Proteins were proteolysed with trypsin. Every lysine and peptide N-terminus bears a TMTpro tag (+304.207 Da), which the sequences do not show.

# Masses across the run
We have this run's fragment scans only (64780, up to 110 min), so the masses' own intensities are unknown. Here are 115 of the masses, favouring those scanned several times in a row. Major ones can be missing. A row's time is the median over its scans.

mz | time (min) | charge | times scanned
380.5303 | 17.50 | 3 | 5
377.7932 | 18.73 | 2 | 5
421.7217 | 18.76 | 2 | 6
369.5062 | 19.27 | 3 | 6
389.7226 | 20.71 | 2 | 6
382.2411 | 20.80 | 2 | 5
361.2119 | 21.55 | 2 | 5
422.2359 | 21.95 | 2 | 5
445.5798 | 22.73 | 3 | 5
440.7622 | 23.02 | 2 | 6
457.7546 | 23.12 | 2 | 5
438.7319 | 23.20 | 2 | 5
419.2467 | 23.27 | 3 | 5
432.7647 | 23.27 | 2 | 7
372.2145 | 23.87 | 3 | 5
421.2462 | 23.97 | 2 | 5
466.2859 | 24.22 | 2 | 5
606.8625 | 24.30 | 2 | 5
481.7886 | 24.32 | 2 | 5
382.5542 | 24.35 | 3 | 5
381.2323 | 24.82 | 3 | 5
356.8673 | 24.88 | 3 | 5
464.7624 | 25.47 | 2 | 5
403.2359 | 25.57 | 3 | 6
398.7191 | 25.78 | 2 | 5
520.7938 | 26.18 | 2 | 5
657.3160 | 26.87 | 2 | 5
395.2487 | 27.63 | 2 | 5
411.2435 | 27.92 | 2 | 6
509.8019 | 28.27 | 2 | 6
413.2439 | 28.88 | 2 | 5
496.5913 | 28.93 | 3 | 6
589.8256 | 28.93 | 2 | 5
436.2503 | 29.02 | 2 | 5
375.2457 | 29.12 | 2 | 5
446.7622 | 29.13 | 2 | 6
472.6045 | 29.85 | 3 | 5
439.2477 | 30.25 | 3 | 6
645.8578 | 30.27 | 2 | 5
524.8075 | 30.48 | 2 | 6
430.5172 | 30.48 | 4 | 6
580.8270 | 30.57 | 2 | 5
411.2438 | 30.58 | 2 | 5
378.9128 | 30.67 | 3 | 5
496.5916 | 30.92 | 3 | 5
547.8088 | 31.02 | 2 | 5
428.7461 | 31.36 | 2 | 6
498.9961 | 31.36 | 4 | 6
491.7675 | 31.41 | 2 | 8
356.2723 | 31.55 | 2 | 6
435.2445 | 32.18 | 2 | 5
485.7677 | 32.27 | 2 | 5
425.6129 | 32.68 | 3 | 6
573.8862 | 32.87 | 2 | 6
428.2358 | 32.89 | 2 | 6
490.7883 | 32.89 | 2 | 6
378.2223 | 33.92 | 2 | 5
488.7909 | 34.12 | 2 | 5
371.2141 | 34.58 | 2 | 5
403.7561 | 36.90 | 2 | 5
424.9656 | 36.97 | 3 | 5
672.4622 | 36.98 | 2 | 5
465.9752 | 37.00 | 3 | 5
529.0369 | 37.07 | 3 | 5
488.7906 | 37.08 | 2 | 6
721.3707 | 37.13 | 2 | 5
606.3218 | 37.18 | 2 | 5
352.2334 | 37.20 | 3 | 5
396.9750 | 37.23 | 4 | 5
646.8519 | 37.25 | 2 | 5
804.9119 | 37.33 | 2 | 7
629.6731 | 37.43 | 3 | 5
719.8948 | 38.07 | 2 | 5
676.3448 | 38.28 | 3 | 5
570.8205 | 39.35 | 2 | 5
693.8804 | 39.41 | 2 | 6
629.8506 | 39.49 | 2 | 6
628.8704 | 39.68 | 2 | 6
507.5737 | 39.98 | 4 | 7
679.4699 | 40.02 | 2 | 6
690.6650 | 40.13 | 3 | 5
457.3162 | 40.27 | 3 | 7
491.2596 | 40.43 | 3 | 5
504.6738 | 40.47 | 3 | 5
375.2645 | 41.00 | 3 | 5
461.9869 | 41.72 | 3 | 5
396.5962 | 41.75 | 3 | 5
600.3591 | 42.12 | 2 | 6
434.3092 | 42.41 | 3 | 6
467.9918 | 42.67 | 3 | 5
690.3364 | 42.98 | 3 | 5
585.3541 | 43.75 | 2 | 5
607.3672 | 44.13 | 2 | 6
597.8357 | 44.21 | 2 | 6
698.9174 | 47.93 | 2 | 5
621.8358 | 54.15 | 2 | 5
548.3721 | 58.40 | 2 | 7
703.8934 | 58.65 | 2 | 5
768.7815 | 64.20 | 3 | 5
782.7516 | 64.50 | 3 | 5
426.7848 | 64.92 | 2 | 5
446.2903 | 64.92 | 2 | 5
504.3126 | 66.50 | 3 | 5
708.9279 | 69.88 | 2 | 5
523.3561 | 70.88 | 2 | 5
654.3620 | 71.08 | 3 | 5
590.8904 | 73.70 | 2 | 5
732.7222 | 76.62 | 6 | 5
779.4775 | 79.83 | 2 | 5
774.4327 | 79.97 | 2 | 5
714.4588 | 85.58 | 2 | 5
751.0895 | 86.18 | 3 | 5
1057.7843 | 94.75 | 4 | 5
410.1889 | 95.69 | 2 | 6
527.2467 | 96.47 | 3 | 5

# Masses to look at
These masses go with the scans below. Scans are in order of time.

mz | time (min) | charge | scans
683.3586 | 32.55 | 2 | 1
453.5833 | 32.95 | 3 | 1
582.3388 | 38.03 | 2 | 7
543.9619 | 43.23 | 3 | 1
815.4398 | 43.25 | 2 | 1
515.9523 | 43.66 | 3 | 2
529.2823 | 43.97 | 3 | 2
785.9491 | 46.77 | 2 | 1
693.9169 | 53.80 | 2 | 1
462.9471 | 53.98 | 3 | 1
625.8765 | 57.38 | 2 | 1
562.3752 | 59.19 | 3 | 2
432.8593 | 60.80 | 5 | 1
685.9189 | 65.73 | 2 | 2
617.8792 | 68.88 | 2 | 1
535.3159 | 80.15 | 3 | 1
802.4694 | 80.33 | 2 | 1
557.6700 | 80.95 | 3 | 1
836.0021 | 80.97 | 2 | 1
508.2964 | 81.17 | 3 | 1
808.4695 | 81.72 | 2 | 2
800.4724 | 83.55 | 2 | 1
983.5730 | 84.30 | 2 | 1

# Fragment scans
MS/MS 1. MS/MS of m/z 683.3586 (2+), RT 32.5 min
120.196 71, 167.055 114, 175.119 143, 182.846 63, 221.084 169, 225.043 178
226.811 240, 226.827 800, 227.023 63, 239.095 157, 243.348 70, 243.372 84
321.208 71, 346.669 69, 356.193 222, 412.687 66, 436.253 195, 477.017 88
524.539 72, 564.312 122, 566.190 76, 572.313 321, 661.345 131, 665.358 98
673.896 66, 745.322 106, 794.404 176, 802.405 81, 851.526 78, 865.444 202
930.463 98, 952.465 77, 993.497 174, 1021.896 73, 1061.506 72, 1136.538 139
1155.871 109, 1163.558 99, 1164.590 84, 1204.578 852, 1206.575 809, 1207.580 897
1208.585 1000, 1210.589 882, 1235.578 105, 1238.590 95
Interpreted peaks: 175.119 (y1); 572.313 (y5); 802.405 (y7); 930.463 (y8); 436.253 (b1); 564.312 (b2); 665.358 (b3); 794.404 (b4); 865.444 (b5); 993.497 (b6); 356.193 (y3-NH3)
Putative IDs:
- MQTEAQPTR (prob. 0.99)

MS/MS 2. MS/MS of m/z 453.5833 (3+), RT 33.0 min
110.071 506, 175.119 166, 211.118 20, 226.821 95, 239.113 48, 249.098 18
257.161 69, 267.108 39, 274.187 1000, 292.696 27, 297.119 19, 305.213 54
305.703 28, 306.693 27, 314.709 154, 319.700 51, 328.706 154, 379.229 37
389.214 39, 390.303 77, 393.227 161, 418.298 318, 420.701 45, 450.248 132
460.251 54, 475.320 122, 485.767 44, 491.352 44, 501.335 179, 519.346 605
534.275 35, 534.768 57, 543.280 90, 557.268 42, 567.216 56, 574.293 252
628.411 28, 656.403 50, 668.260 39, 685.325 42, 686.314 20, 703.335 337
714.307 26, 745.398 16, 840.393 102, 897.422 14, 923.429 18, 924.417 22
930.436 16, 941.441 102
Interpreted peaks: 175.119 (y1); 274.187 (y2); 389.214 (y3); 460.251 (y4); 574.293 (y5); 703.335 (y6); 840.393 (y7); 420.701 (y7²⁺); 941.441 (y8); 418.298 (b1); 519.346 (b2); 656.403 (b3); 328.706 (b3²⁺); 393.227 (b4²⁺); 450.248 (b5²⁺); 485.767 (b6²⁺); 543.280 (b7²⁺); 257.161 (y2-NH3); 557.268 (y5-NH3); 685.325 (y6-H2O); 686.314 (y6-NH3); 923.429 (y8-H2O); 924.417 (y8-NH3); 501.335 (b2-H2O); 319.700 (b3-H2O²⁺); 534.275 (b7-H2O²⁺); 534.768 (b7-NH3²⁺); 390.303 (a1); 491.352 (a2); 628.411 (a3); 211.118 (int(TH-CO)); 239.113 (int(TH)); 249.098 (int(HE-H2O)); 267.108 (int(HE)); 110.071 (immonium H); 305.213 (intact tag)
Putative IDs:
- LTHENADVR (prob. 0.99)

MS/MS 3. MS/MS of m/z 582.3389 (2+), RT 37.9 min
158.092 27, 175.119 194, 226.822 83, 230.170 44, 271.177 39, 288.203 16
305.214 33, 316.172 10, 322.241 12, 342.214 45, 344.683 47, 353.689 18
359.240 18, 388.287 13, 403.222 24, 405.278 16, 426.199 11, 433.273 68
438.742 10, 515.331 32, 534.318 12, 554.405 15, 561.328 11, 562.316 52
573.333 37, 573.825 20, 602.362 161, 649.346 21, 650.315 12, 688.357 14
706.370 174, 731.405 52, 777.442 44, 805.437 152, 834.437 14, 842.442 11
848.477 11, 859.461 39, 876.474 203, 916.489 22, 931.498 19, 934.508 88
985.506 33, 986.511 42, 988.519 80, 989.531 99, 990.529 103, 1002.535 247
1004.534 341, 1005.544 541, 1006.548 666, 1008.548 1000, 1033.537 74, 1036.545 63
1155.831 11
Interpreted peaks: 175.119 (y1); 288.203 (y2); 359.240 (y3); 515.331 (y5); 602.362 (y6); 731.405 (y7); 433.273 (b1); 562.316 (b2); 649.346 (b3); 706.370 (b4); 805.437 (b5); 876.474 (b6); 158.092 (y1-NH3); 271.177 (y2-NH3); 342.214 (y3-NH3); 688.357 (b4-H2O); 405.278 (a1); 534.318 (a2); 777.442 (a5); 848.477 (a6); 573.333 (precursor-H2O²⁺); 573.825 (precursor-NH3²⁺); 305.214 (intact tag)
Putative IDs:
- QESGVALR (prob. 0.99)

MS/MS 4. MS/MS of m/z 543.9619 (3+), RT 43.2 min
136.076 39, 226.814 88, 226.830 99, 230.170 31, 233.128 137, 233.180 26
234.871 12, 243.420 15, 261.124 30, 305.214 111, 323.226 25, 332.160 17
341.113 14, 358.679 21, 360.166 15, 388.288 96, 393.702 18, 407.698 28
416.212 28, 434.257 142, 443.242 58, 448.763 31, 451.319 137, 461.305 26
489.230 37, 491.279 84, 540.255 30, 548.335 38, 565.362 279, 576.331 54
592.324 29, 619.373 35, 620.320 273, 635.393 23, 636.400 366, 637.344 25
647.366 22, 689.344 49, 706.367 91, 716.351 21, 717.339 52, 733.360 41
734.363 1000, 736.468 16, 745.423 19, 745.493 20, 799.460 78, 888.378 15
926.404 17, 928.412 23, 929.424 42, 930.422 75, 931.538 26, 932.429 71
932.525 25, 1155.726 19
Interpreted peaks: 451.319 (y1); 565.362 (y2); 636.400 (y3); 799.460 (y4); 448.763 (y5²⁺); 434.257 (b1); 491.279 (b2); 620.320 (b3); 734.363 (b4); 548.335 (y2-NH3); 619.373 (y3-NH3); 716.351 (b4-H2O); 717.339 (b4-NH3); 592.324 (a3); 706.367 (a4); 233.128 (int(PY-CO)); 261.124 (int(PY)); 332.160 (int(PYA)); 136.076 (immonium Y); 305.214 (intact tag)
Putative IDs:
- EGENPYANK (prob. 0.99)

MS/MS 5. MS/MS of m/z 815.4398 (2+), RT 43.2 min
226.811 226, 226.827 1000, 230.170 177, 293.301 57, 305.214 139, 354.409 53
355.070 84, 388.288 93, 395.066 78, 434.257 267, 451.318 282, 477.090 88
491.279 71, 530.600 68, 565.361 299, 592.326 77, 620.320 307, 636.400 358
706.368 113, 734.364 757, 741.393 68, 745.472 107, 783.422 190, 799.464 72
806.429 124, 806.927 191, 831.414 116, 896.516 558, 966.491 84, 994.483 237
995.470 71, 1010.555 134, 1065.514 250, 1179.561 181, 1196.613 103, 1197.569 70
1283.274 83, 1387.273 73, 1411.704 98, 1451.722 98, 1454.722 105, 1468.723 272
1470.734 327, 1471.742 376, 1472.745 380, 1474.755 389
The same neutral mass as scan 4, in a different charge state and at about the same time. The peaks in common include scan 4's b1, b2, b3, b4, y1, y2, y3 and y4.
Interpreted peaks: 451.318 (y1); 565.361 (y2); 636.400 (y3); 799.464 (y4); 896.516 (y5); 1010.555 (y6); 1196.613 (y8); 434.257 (b1); 491.279 (b2); 620.320 (b3); 734.364 (b4); 831.414 (b5); 994.483 (b6); 1065.514 (b7); 1179.561 (b8); 592.326 (a3); 706.368 (a4); 966.491 (a6); 806.429 (precursor-H2O²⁺); 806.927 (precursor-NH3²⁺); 305.214 (intact tag)
Putative IDs:
- EGENPYANK (prob. 0.99)

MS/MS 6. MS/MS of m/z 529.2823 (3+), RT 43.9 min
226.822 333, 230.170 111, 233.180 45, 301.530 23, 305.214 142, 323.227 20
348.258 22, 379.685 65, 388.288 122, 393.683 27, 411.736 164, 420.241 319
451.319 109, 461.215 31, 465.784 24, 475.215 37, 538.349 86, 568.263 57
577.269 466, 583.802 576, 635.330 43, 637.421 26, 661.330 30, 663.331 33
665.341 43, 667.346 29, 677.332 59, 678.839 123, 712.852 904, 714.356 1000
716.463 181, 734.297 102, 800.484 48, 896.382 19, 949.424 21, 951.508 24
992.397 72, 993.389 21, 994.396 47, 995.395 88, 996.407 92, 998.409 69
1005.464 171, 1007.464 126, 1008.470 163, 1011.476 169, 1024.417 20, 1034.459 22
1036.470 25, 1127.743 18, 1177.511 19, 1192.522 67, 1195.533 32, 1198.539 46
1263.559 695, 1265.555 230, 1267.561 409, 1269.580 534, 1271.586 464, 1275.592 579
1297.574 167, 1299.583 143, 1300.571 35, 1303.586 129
Interpreted peaks: 451.319 (y1); 538.349 (y2); 637.421 (y3); 800.484 (y4); 951.508 (y5); 583.802 (y7²⁺); 420.241 (b1); 635.330 (b3); 949.424 (b5); 305.214 (intact tag)
Putative IDs:
- DSQEYVSK plus a sodium ion in place of a proton (+21.982 Da), site not determined (prob. 0.40)

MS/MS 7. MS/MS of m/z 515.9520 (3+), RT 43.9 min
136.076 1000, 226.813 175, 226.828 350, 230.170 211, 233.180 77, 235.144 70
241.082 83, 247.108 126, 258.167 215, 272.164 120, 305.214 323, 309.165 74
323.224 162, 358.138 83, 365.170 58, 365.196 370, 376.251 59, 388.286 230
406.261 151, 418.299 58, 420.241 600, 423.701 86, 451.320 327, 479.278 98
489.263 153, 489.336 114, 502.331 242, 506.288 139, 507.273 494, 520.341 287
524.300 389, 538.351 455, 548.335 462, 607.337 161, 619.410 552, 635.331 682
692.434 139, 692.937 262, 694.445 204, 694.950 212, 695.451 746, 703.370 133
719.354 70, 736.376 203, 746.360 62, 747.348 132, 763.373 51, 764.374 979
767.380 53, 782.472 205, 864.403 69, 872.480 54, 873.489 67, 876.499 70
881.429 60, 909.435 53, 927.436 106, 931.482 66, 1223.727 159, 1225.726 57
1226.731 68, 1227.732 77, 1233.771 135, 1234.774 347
Interpreted peaks: 451.320 (y1); 520.341 (y2); 619.410 (y3); 782.472 (y4); 420.241 (b1); 507.273 (b2); 635.331 (b3); 764.374 (b4); 927.436 (b5); 502.331 (y2-H2O); 489.263 (b2-H2O); 746.360 (b4-H2O); 747.348 (b4-NH3); 909.435 (b5-H2O); 479.278 (a2); 607.337 (a3); 736.376 (a4); 136.076 (immonium Y); 305.214 (intact tag)
Putative IDs:
- DSQEYVS[Dehydrated]K (prob. 0.80)

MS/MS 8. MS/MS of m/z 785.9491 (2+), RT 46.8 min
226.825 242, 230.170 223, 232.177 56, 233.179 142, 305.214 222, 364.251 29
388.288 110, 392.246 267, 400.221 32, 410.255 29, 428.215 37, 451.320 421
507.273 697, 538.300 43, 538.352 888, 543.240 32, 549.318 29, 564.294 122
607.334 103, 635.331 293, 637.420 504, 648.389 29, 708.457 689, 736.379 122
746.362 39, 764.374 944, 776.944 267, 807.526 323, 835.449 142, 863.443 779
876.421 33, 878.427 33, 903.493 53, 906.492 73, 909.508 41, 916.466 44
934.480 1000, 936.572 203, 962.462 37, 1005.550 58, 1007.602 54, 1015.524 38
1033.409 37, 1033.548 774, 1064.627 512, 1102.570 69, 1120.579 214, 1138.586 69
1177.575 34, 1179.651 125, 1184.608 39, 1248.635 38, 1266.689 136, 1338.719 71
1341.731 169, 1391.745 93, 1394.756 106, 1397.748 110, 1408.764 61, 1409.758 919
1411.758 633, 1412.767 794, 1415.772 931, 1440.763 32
Interpreted peaks: 451.320 (y1); 538.352 (y2); 637.420 (y3); 708.457 (y4); 807.526 (y5); 936.572 (y6); 1007.602 (y7); 1064.627 (y8); 1179.651 (y9); 392.246 (b1); 507.273 (b2); 564.294 (b3); 635.331 (b4); 764.374 (b5); 863.443 (b6); 934.480 (b7); 1033.548 (b8); 1120.579 (b9); 746.362 (b5-H2O); 916.466 (b7-H2O); 1102.570 (b9-H2O); 364.251 (a1); 607.334 (a4); 736.379 (a5); 835.449 (a6); 1005.550 (a8); 776.944 (precursor-H2O²⁺); 305.214 (intact tag)
Putative IDs:
- SDGAEVAVSK (prob. 0.99)

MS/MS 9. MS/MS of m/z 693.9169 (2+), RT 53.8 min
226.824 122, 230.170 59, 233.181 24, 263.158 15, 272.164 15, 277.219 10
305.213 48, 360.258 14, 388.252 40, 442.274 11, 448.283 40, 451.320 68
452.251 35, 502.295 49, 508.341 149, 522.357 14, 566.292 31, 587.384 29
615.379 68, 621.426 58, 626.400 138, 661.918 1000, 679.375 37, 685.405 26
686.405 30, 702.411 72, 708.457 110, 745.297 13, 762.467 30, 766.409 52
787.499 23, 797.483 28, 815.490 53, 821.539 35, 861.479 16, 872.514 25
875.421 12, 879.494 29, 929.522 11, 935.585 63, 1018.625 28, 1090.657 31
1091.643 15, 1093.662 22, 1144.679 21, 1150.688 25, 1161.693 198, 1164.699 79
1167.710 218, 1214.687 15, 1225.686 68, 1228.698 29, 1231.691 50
Interpreted peaks: 451.320 (y1); 508.341 (y2); 621.426 (y3); 708.457 (y4); 821.539 (y5); 935.585 (y6); 452.251 (b1); 566.292 (b2); 679.375 (b3); 766.409 (b4); 879.494 (b5); 502.295 (b2-CH4SO); 615.379 (b3-CH4SO); 702.411 (b4-CH4SO); 815.490 (b5-CH4SO); 861.479 (b5-H2O); 872.514 (b6-CH4SO); 661.918 (precursor-CH4SO²⁺); 685.405 (precursor-NH3²⁺); 305.213 (intact tag)
Putative IDs:
- M[Oxidation]NLSIGK (prob. 0.99)

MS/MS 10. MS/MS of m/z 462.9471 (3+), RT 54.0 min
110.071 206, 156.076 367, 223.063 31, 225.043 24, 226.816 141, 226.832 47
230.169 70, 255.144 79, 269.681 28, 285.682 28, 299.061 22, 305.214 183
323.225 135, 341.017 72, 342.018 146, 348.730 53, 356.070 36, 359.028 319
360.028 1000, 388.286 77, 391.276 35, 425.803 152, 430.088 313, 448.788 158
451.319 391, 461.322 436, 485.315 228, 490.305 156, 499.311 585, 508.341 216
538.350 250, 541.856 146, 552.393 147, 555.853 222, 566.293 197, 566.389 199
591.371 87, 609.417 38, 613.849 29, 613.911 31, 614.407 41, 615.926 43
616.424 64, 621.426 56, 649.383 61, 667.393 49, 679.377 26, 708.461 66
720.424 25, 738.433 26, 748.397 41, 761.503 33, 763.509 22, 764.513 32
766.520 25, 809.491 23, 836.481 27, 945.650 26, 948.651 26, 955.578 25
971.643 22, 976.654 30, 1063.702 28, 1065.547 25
Same neutral mass as scan 9, at another charge and at about the same time. Shared peaks include scan 9's b2, b3, y1, y2, y3 and y4.
Interpreted peaks: 451.319 (y1); 508.341 (y2); 621.426 (y3); 708.461 (y4); 566.293 (b2); 679.377 (b3); 748.397 (b4-H2O); 305.214 (intact tag)
Putative IDs:
- M[Oxidation]NLSIGK (prob. 0.90)

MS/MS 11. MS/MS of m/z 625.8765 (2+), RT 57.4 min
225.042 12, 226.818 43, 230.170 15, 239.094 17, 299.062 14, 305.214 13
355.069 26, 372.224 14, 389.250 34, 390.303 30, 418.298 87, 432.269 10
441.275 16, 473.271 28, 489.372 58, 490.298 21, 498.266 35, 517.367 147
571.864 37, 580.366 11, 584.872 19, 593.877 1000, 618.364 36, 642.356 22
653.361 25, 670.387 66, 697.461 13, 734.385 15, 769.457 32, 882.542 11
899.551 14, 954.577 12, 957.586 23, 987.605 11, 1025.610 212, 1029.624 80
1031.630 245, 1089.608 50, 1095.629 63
Interpreted peaks: 389.250 (y3); 490.298 (y4); 734.385 (y6); 418.298 (b1); 517.367 (b2); 372.224 (y3-NH3); 473.271 (y4-NH3); 670.387 (y6-CH4SO); 769.457 (y7-CH4SO); 697.461 (b4-CH4SO); 899.551 (b6-CH4SO); 390.303 (a1); 489.372 (a2); 593.877 (precursor-CH4SO²⁺); 305.214 (intact tag)
Putative IDs:
- LVPM[Oxidation]TTIR (prob. 0.99)

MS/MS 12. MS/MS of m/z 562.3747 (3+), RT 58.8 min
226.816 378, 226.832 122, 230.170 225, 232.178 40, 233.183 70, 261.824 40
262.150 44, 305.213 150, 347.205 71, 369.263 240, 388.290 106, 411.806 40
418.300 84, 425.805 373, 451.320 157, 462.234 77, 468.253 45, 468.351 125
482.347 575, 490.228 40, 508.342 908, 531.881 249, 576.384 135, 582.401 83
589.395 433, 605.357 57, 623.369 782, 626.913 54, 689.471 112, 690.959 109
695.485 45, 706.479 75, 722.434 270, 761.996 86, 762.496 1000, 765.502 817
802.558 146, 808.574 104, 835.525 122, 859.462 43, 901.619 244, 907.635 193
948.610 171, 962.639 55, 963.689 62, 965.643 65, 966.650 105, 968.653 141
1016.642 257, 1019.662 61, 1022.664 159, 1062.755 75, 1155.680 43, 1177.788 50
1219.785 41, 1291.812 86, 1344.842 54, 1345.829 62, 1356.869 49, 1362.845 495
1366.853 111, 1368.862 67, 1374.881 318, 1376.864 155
Interpreted peaks: 451.320 (y1); 508.342 (y2); 623.369 (y3); 722.434 (y4); 835.525 (y5); 948.610 (y6); 369.263 (b1²⁺); 425.805 (b2²⁺); 963.689 (b3); 482.347 (b3²⁺); 1062.755 (b4); 531.881 (b4²⁺); 1177.788 (b5); 589.395 (b5²⁺); 605.357 (y3-H2O); 305.213 (intact tag)
Putative IDs:
- KLLVDGK (prob. 0.99)

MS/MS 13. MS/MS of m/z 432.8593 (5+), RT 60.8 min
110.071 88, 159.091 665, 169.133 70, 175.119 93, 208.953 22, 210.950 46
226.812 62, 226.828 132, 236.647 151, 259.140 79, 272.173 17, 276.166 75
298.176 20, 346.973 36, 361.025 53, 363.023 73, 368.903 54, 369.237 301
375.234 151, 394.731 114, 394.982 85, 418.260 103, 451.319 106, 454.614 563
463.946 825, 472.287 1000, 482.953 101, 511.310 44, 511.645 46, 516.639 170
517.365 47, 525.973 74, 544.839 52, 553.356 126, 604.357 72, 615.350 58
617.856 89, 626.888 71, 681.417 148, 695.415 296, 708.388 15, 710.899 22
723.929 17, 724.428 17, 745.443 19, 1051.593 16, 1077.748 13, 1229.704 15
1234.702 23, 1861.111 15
Interpreted peaks: 175.119 (y1); 276.166 (y2); 375.234 (y3); 472.287 (y4); 236.647 (y4²⁺); 553.356 (b4²⁺); 369.237 (b4³⁺); 626.888 (b5²⁺); 418.260 (b5³⁺); 695.415 (b6²⁺); 463.946 (b6³⁺); 525.973 (b7³⁺); 259.140 (y2-NH3); 544.839 (b4-NH3²⁺); 298.176 (int(PVT)); 110.071 (immonium H); 159.091 (immonium W)
Putative IDs:
- KRPDFHWIPVTR (prob. 0.99)

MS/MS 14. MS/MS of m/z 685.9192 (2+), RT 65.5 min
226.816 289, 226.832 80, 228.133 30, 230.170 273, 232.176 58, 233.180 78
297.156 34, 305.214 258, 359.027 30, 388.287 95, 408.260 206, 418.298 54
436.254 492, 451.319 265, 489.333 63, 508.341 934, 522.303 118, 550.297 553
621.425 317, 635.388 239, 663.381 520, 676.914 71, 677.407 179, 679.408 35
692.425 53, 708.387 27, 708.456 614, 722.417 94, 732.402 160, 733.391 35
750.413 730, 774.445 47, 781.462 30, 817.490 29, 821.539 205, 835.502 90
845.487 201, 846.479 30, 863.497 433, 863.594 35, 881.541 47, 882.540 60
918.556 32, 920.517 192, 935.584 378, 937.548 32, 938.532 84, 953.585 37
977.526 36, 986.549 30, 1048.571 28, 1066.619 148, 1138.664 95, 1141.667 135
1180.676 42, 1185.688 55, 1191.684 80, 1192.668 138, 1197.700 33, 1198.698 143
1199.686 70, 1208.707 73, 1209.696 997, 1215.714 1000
Relative to scan 9, the neutral mass is about 16.00 Da lighter. The peaks in common include that scan's y1, y2, y3, y4, y5 and y6. Shifted by that mass: that scan's b1 to 436.254, b2 to 550.297, b3 to 663.381, b4 to 750.413, b5 to 863.497.
Interpreted peaks: 451.319 (y1); 508.341 (y2); 621.425 (y3); 708.456 (y4); 821.539 (y5); 935.584 (y6); 436.254 (b1); 550.297 (b2); 663.381 (b3); 750.413 (b4); 863.497 (b5); 920.517 (b6); 918.556 (y6-NH3); 732.402 (b4-H2O); 733.391 (b4-NH3); 845.487 (b5-H2O); 408.260 (a1); 522.303 (a2); 635.388 (a3); 722.417 (a4); 835.502 (a5); 676.914 (precursor-H2O²⁺); 677.407 (precursor-NH3²⁺); 228.133 (int(NL)); 305.214 (intact tag)
Putative IDs:
- MNLSIGK (prob. 0.99)

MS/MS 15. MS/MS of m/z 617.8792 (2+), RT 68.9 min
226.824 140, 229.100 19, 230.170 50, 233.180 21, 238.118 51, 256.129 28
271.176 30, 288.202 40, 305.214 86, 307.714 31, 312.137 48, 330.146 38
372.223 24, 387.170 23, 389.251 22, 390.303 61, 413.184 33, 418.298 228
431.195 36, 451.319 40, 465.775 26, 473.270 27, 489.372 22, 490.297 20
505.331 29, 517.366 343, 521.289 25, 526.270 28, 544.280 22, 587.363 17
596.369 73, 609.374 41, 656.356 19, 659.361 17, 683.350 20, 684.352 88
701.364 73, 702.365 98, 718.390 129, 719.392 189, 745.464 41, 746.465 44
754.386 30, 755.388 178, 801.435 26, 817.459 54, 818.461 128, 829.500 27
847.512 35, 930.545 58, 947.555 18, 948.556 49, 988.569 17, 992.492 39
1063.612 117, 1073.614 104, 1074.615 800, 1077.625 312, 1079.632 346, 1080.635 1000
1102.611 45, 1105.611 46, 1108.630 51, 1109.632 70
Compared with scan 11, the neutral mass is about 15.99 Da lighter. Shared peaks include scan 11's b1, b2, y3 and y4. Shifted by that mass: scan 11's y6 to 718.390.
Interpreted peaks: 288.202 (y2); 389.251 (y3); 490.297 (y4); 718.390 (y6); 817.459 (y7); 418.298 (b1); 517.366 (b2); 745.464 (b4); 947.555 (b6); 271.176 (y2-NH3); 372.223 (y3-NH3); 473.270 (y4-NH3); 701.364 (y6-NH3); 390.303 (a1); 489.372 (a2); 305.214 (intact tag)
Putative IDs:
- LVPMTTIR (prob. 0.99)

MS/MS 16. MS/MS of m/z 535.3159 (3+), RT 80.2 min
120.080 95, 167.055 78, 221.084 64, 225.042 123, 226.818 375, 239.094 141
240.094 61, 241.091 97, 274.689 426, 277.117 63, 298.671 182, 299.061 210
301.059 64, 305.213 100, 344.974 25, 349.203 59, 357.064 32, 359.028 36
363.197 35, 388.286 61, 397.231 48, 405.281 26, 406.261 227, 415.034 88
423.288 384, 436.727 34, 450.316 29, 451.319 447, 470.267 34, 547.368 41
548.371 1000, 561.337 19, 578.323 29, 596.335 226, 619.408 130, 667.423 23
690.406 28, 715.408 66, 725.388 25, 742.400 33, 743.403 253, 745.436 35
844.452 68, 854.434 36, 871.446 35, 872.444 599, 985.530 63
Interpreted peaks: 451.319 (y1); 548.371 (y2); 274.689 (y2²⁺); 619.408 (y3); 406.261 (b1); 596.335 (b2); 743.403 (b3); 872.444 (b4); 985.530 (b5); 578.323 (b2-H2O); 725.388 (b3-H2O); 854.434 (b4-H2O); 715.408 (a3); 844.452 (a4); 277.117 (int(FE)); 120.080 (immonium F); 305.213 (intact tag)
Putative IDs:
- TW[Trp->Kynurenin]FELAPK (prob. 0.90)

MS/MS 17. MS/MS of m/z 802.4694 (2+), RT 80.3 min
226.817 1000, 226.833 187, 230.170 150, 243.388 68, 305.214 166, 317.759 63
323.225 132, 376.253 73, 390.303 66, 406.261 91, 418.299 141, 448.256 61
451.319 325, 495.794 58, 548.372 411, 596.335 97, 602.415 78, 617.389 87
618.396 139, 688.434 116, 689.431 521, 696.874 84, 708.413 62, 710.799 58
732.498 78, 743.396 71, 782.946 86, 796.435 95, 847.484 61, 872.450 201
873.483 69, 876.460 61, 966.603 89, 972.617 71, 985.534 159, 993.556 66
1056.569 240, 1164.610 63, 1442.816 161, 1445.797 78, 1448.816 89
The same neutral mass as scan 16, in a different charge state and at about the same time. The peaks in common include that scan's b1, b2, b3, b4, b5, y1 and y2.
Interpreted peaks: 451.319 (y1); 548.372 (y2); 732.498 (y4); 406.261 (b1); 596.335 (b2); 743.396 (b3); 872.450 (b4); 985.534 (b5); 1056.569 (b6); 495.794 (y6-H2O²⁺); 305.214 (intact tag)
Putative IDs:
- TW[Trp->Kynurenin]FELAPK (prob. 0.90)

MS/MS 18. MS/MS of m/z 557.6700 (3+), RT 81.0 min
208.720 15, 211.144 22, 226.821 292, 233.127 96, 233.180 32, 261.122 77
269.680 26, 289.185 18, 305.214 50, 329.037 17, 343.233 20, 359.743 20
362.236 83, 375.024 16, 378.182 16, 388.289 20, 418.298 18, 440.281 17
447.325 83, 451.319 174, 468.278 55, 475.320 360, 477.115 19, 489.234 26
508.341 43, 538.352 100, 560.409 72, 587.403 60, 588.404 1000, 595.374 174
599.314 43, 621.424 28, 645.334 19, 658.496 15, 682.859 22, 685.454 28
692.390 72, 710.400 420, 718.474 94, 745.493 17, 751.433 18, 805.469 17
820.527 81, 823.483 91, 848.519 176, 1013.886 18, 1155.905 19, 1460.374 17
Interpreted peaks: 451.319 (y1); 538.352 (y2); 269.680 (y2²⁺); 595.374 (y3); 710.400 (y4); 823.483 (y5); 362.236 (b1); 475.320 (b2); 588.404 (b3); 685.454 (b4); 848.519 (b5); 289.185 (y3-H2O²⁺); 692.390 (y4-H2O); 805.469 (y5-H2O); 447.325 (a2); 560.409 (a3); 820.527 (a5); 211.144 (int(LP)); 233.127 (int(PY-CO)); 261.122 (int(PY)); 489.234 (int(PYLN[Deamidated])); 305.214 (intact tag)
Putative IDs:
- GLLPYLN[Deamidated]GSK (prob. 0.90)

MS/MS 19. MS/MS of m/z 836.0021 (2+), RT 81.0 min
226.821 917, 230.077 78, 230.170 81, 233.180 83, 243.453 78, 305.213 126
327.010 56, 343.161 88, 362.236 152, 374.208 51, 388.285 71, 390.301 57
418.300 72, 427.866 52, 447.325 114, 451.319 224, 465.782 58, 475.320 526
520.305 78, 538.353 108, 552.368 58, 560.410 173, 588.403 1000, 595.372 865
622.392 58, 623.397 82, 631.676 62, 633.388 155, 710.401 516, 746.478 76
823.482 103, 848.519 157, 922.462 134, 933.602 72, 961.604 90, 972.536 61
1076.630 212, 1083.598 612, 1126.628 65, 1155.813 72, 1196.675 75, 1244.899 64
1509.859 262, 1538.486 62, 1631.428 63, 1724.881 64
Same neutral mass as scan 18, in a different charge state and at about the same time. Recurring here: that scan's b2, b3, b5, y1, y2, y3, y4 and y5.
Interpreted peaks: 451.319 (y1); 538.353 (y2); 595.372 (y3); 710.401 (y4); 823.482 (y5); 1083.598 (y7); 1196.675 (y8); 362.236 (b1); 475.320 (b2); 588.403 (b3); 848.519 (b5); 961.604 (b6); 1076.630 (b7); 447.325 (a2); 560.410 (a3); 933.602 (a6); 374.208 (int(LPY)); 305.213 (intact tag)
Putative IDs:
- GLLPYLN[Deamidated]GSK (prob. 0.99)

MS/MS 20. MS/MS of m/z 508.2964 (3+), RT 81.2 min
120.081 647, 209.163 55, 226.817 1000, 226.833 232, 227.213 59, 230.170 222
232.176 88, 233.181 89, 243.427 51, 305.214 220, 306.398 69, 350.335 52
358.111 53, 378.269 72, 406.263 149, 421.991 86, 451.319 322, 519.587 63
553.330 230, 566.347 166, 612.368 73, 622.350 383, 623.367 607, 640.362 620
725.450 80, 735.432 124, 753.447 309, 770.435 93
Interpreted peaks: 451.319 (y1); 566.347 (y2); 623.367 (y3); 770.435 (y4); 406.263 (b1); 553.330 (b2); 640.362 (b3); 753.447 (b4); 622.350 (b3-H2O); 735.432 (b4-H2O); 378.269 (a1); 612.368 (a3); 725.450 (a4); 120.081 (immonium F); 305.214 (intact tag)
Putative IDs:
- TFSLFGDK (prob. 0.99)

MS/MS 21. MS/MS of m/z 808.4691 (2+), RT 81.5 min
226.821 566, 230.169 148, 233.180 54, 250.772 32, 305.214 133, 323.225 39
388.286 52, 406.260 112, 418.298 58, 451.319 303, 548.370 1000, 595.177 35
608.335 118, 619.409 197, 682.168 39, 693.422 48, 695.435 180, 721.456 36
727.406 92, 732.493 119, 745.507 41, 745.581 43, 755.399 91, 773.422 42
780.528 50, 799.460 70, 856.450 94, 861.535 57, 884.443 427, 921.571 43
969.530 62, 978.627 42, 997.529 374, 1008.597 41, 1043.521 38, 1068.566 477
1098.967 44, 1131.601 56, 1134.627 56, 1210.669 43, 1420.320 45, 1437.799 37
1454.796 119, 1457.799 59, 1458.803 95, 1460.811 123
Against scan 16, the neutral mass is about 12.00 Da heavier. The peaks in common include scan 16's b1, y1, y2 and y3. Moved by the same mass: scan 16's b2 to 608.335, b3 to 755.399, b4 to 884.443, b5 to 997.529.
Interpreted peaks: 451.319 (y1); 548.370 (y2); 619.409 (y3); 732.493 (y4); 861.535 (y5); 1008.597 (y6); 1210.669 (y7); 406.260 (b1); 608.335 (b2); 755.399 (b3); 884.443 (b4); 997.529 (b5); 1068.566 (b6); 727.406 (a3); 856.450 (a4); 969.530 (a5); 799.460 (precursor-H2O²⁺); 305.214 (intact tag)
Putative IDs:
- TW[Oxidation]FELAPK (prob. 0.90)

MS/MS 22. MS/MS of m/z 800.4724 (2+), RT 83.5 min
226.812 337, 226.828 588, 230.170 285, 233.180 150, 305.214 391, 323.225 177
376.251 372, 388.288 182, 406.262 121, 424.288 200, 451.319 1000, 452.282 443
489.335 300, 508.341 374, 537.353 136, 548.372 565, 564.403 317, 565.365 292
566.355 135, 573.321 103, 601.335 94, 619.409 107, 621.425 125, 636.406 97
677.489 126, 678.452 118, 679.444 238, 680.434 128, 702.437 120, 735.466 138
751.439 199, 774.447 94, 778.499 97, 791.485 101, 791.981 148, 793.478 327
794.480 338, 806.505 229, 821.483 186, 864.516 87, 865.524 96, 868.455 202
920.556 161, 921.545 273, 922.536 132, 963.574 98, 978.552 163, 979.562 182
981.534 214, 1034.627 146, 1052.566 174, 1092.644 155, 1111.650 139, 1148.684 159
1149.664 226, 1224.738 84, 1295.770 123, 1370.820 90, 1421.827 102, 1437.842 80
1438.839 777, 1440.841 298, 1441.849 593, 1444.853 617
Compared with scan 17, the neutral mass is about 3.99 Da lighter. Recurring here: that scan's b1, y1 and y2. Shifted by that mass: that scan's b4 to 868.455, b5 to 981.534, b6 to 1052.566.
Interpreted peaks: 451.319 (y1); 548.372 (y2); 619.409 (y3); 406.262 (b1); 868.455 (b4); 981.534 (b5); 1052.566 (b6); 305.214 (intact tag)
Putative IDs:
- TWFELAPK (prob. 0.95)

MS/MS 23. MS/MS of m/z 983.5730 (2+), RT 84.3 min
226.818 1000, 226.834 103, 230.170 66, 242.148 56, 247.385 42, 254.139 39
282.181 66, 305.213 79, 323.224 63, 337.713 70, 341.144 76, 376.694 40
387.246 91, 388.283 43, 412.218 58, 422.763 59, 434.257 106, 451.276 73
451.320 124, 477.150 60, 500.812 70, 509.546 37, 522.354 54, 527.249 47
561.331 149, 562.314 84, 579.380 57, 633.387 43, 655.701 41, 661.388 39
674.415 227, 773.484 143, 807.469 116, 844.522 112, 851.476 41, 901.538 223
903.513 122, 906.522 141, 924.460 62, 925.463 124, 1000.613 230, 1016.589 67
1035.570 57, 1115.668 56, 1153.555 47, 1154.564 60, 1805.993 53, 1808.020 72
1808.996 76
Interpreted peaks: 451.320 (y1); 522.354 (y2); 851.476 (y5); 434.257 (b1); 562.314 (b2); 661.388 (b3); 903.513 (b5); 1016.589 (b6); 1115.668 (b7); 633.387 (a3); 305.213 (intact tag)
Putative IDs:
- EQVLEIVAEEAK (prob. 0.90)

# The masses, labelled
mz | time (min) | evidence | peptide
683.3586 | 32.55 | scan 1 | MQTEAQPTR
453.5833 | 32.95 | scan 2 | LTHENADVR
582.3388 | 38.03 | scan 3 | QESGVALR
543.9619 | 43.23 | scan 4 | EGENPYANK
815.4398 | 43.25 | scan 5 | EGENPYANK
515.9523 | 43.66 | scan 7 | DSQEYVS[Dehydrated]K (uncertain)
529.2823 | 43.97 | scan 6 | DSQEYVSK plus a sodium ion in place of a proton (+21.982 Da), site not determined (only a guess)
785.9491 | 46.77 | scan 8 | SDGAEVAVSK
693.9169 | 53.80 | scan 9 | M[Oxidation]NLSIGK
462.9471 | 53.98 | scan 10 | M[Oxidation]NLSIGK
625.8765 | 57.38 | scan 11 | LVPM[Oxidation]TTIR
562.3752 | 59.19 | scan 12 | KLLVDGK
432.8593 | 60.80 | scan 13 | KRPDFHWIPVTR
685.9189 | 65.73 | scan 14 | MNLSIGK
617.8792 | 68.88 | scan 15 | LVPMTTIR
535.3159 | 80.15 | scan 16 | TW[Trp->Kynurenin]FELAPK
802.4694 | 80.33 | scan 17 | TW[Trp->Kynurenin]FELAPK
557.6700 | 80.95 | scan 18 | GLLPYLN[Deamidated]GSK
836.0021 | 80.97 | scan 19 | GLLPYLN[Deamidated]GSK
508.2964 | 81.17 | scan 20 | TFSLFGDK
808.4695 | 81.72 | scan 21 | TW[Oxidation]FELAPK
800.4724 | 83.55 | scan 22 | TWFELAPK
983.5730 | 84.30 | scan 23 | EQVLEIVAEEAK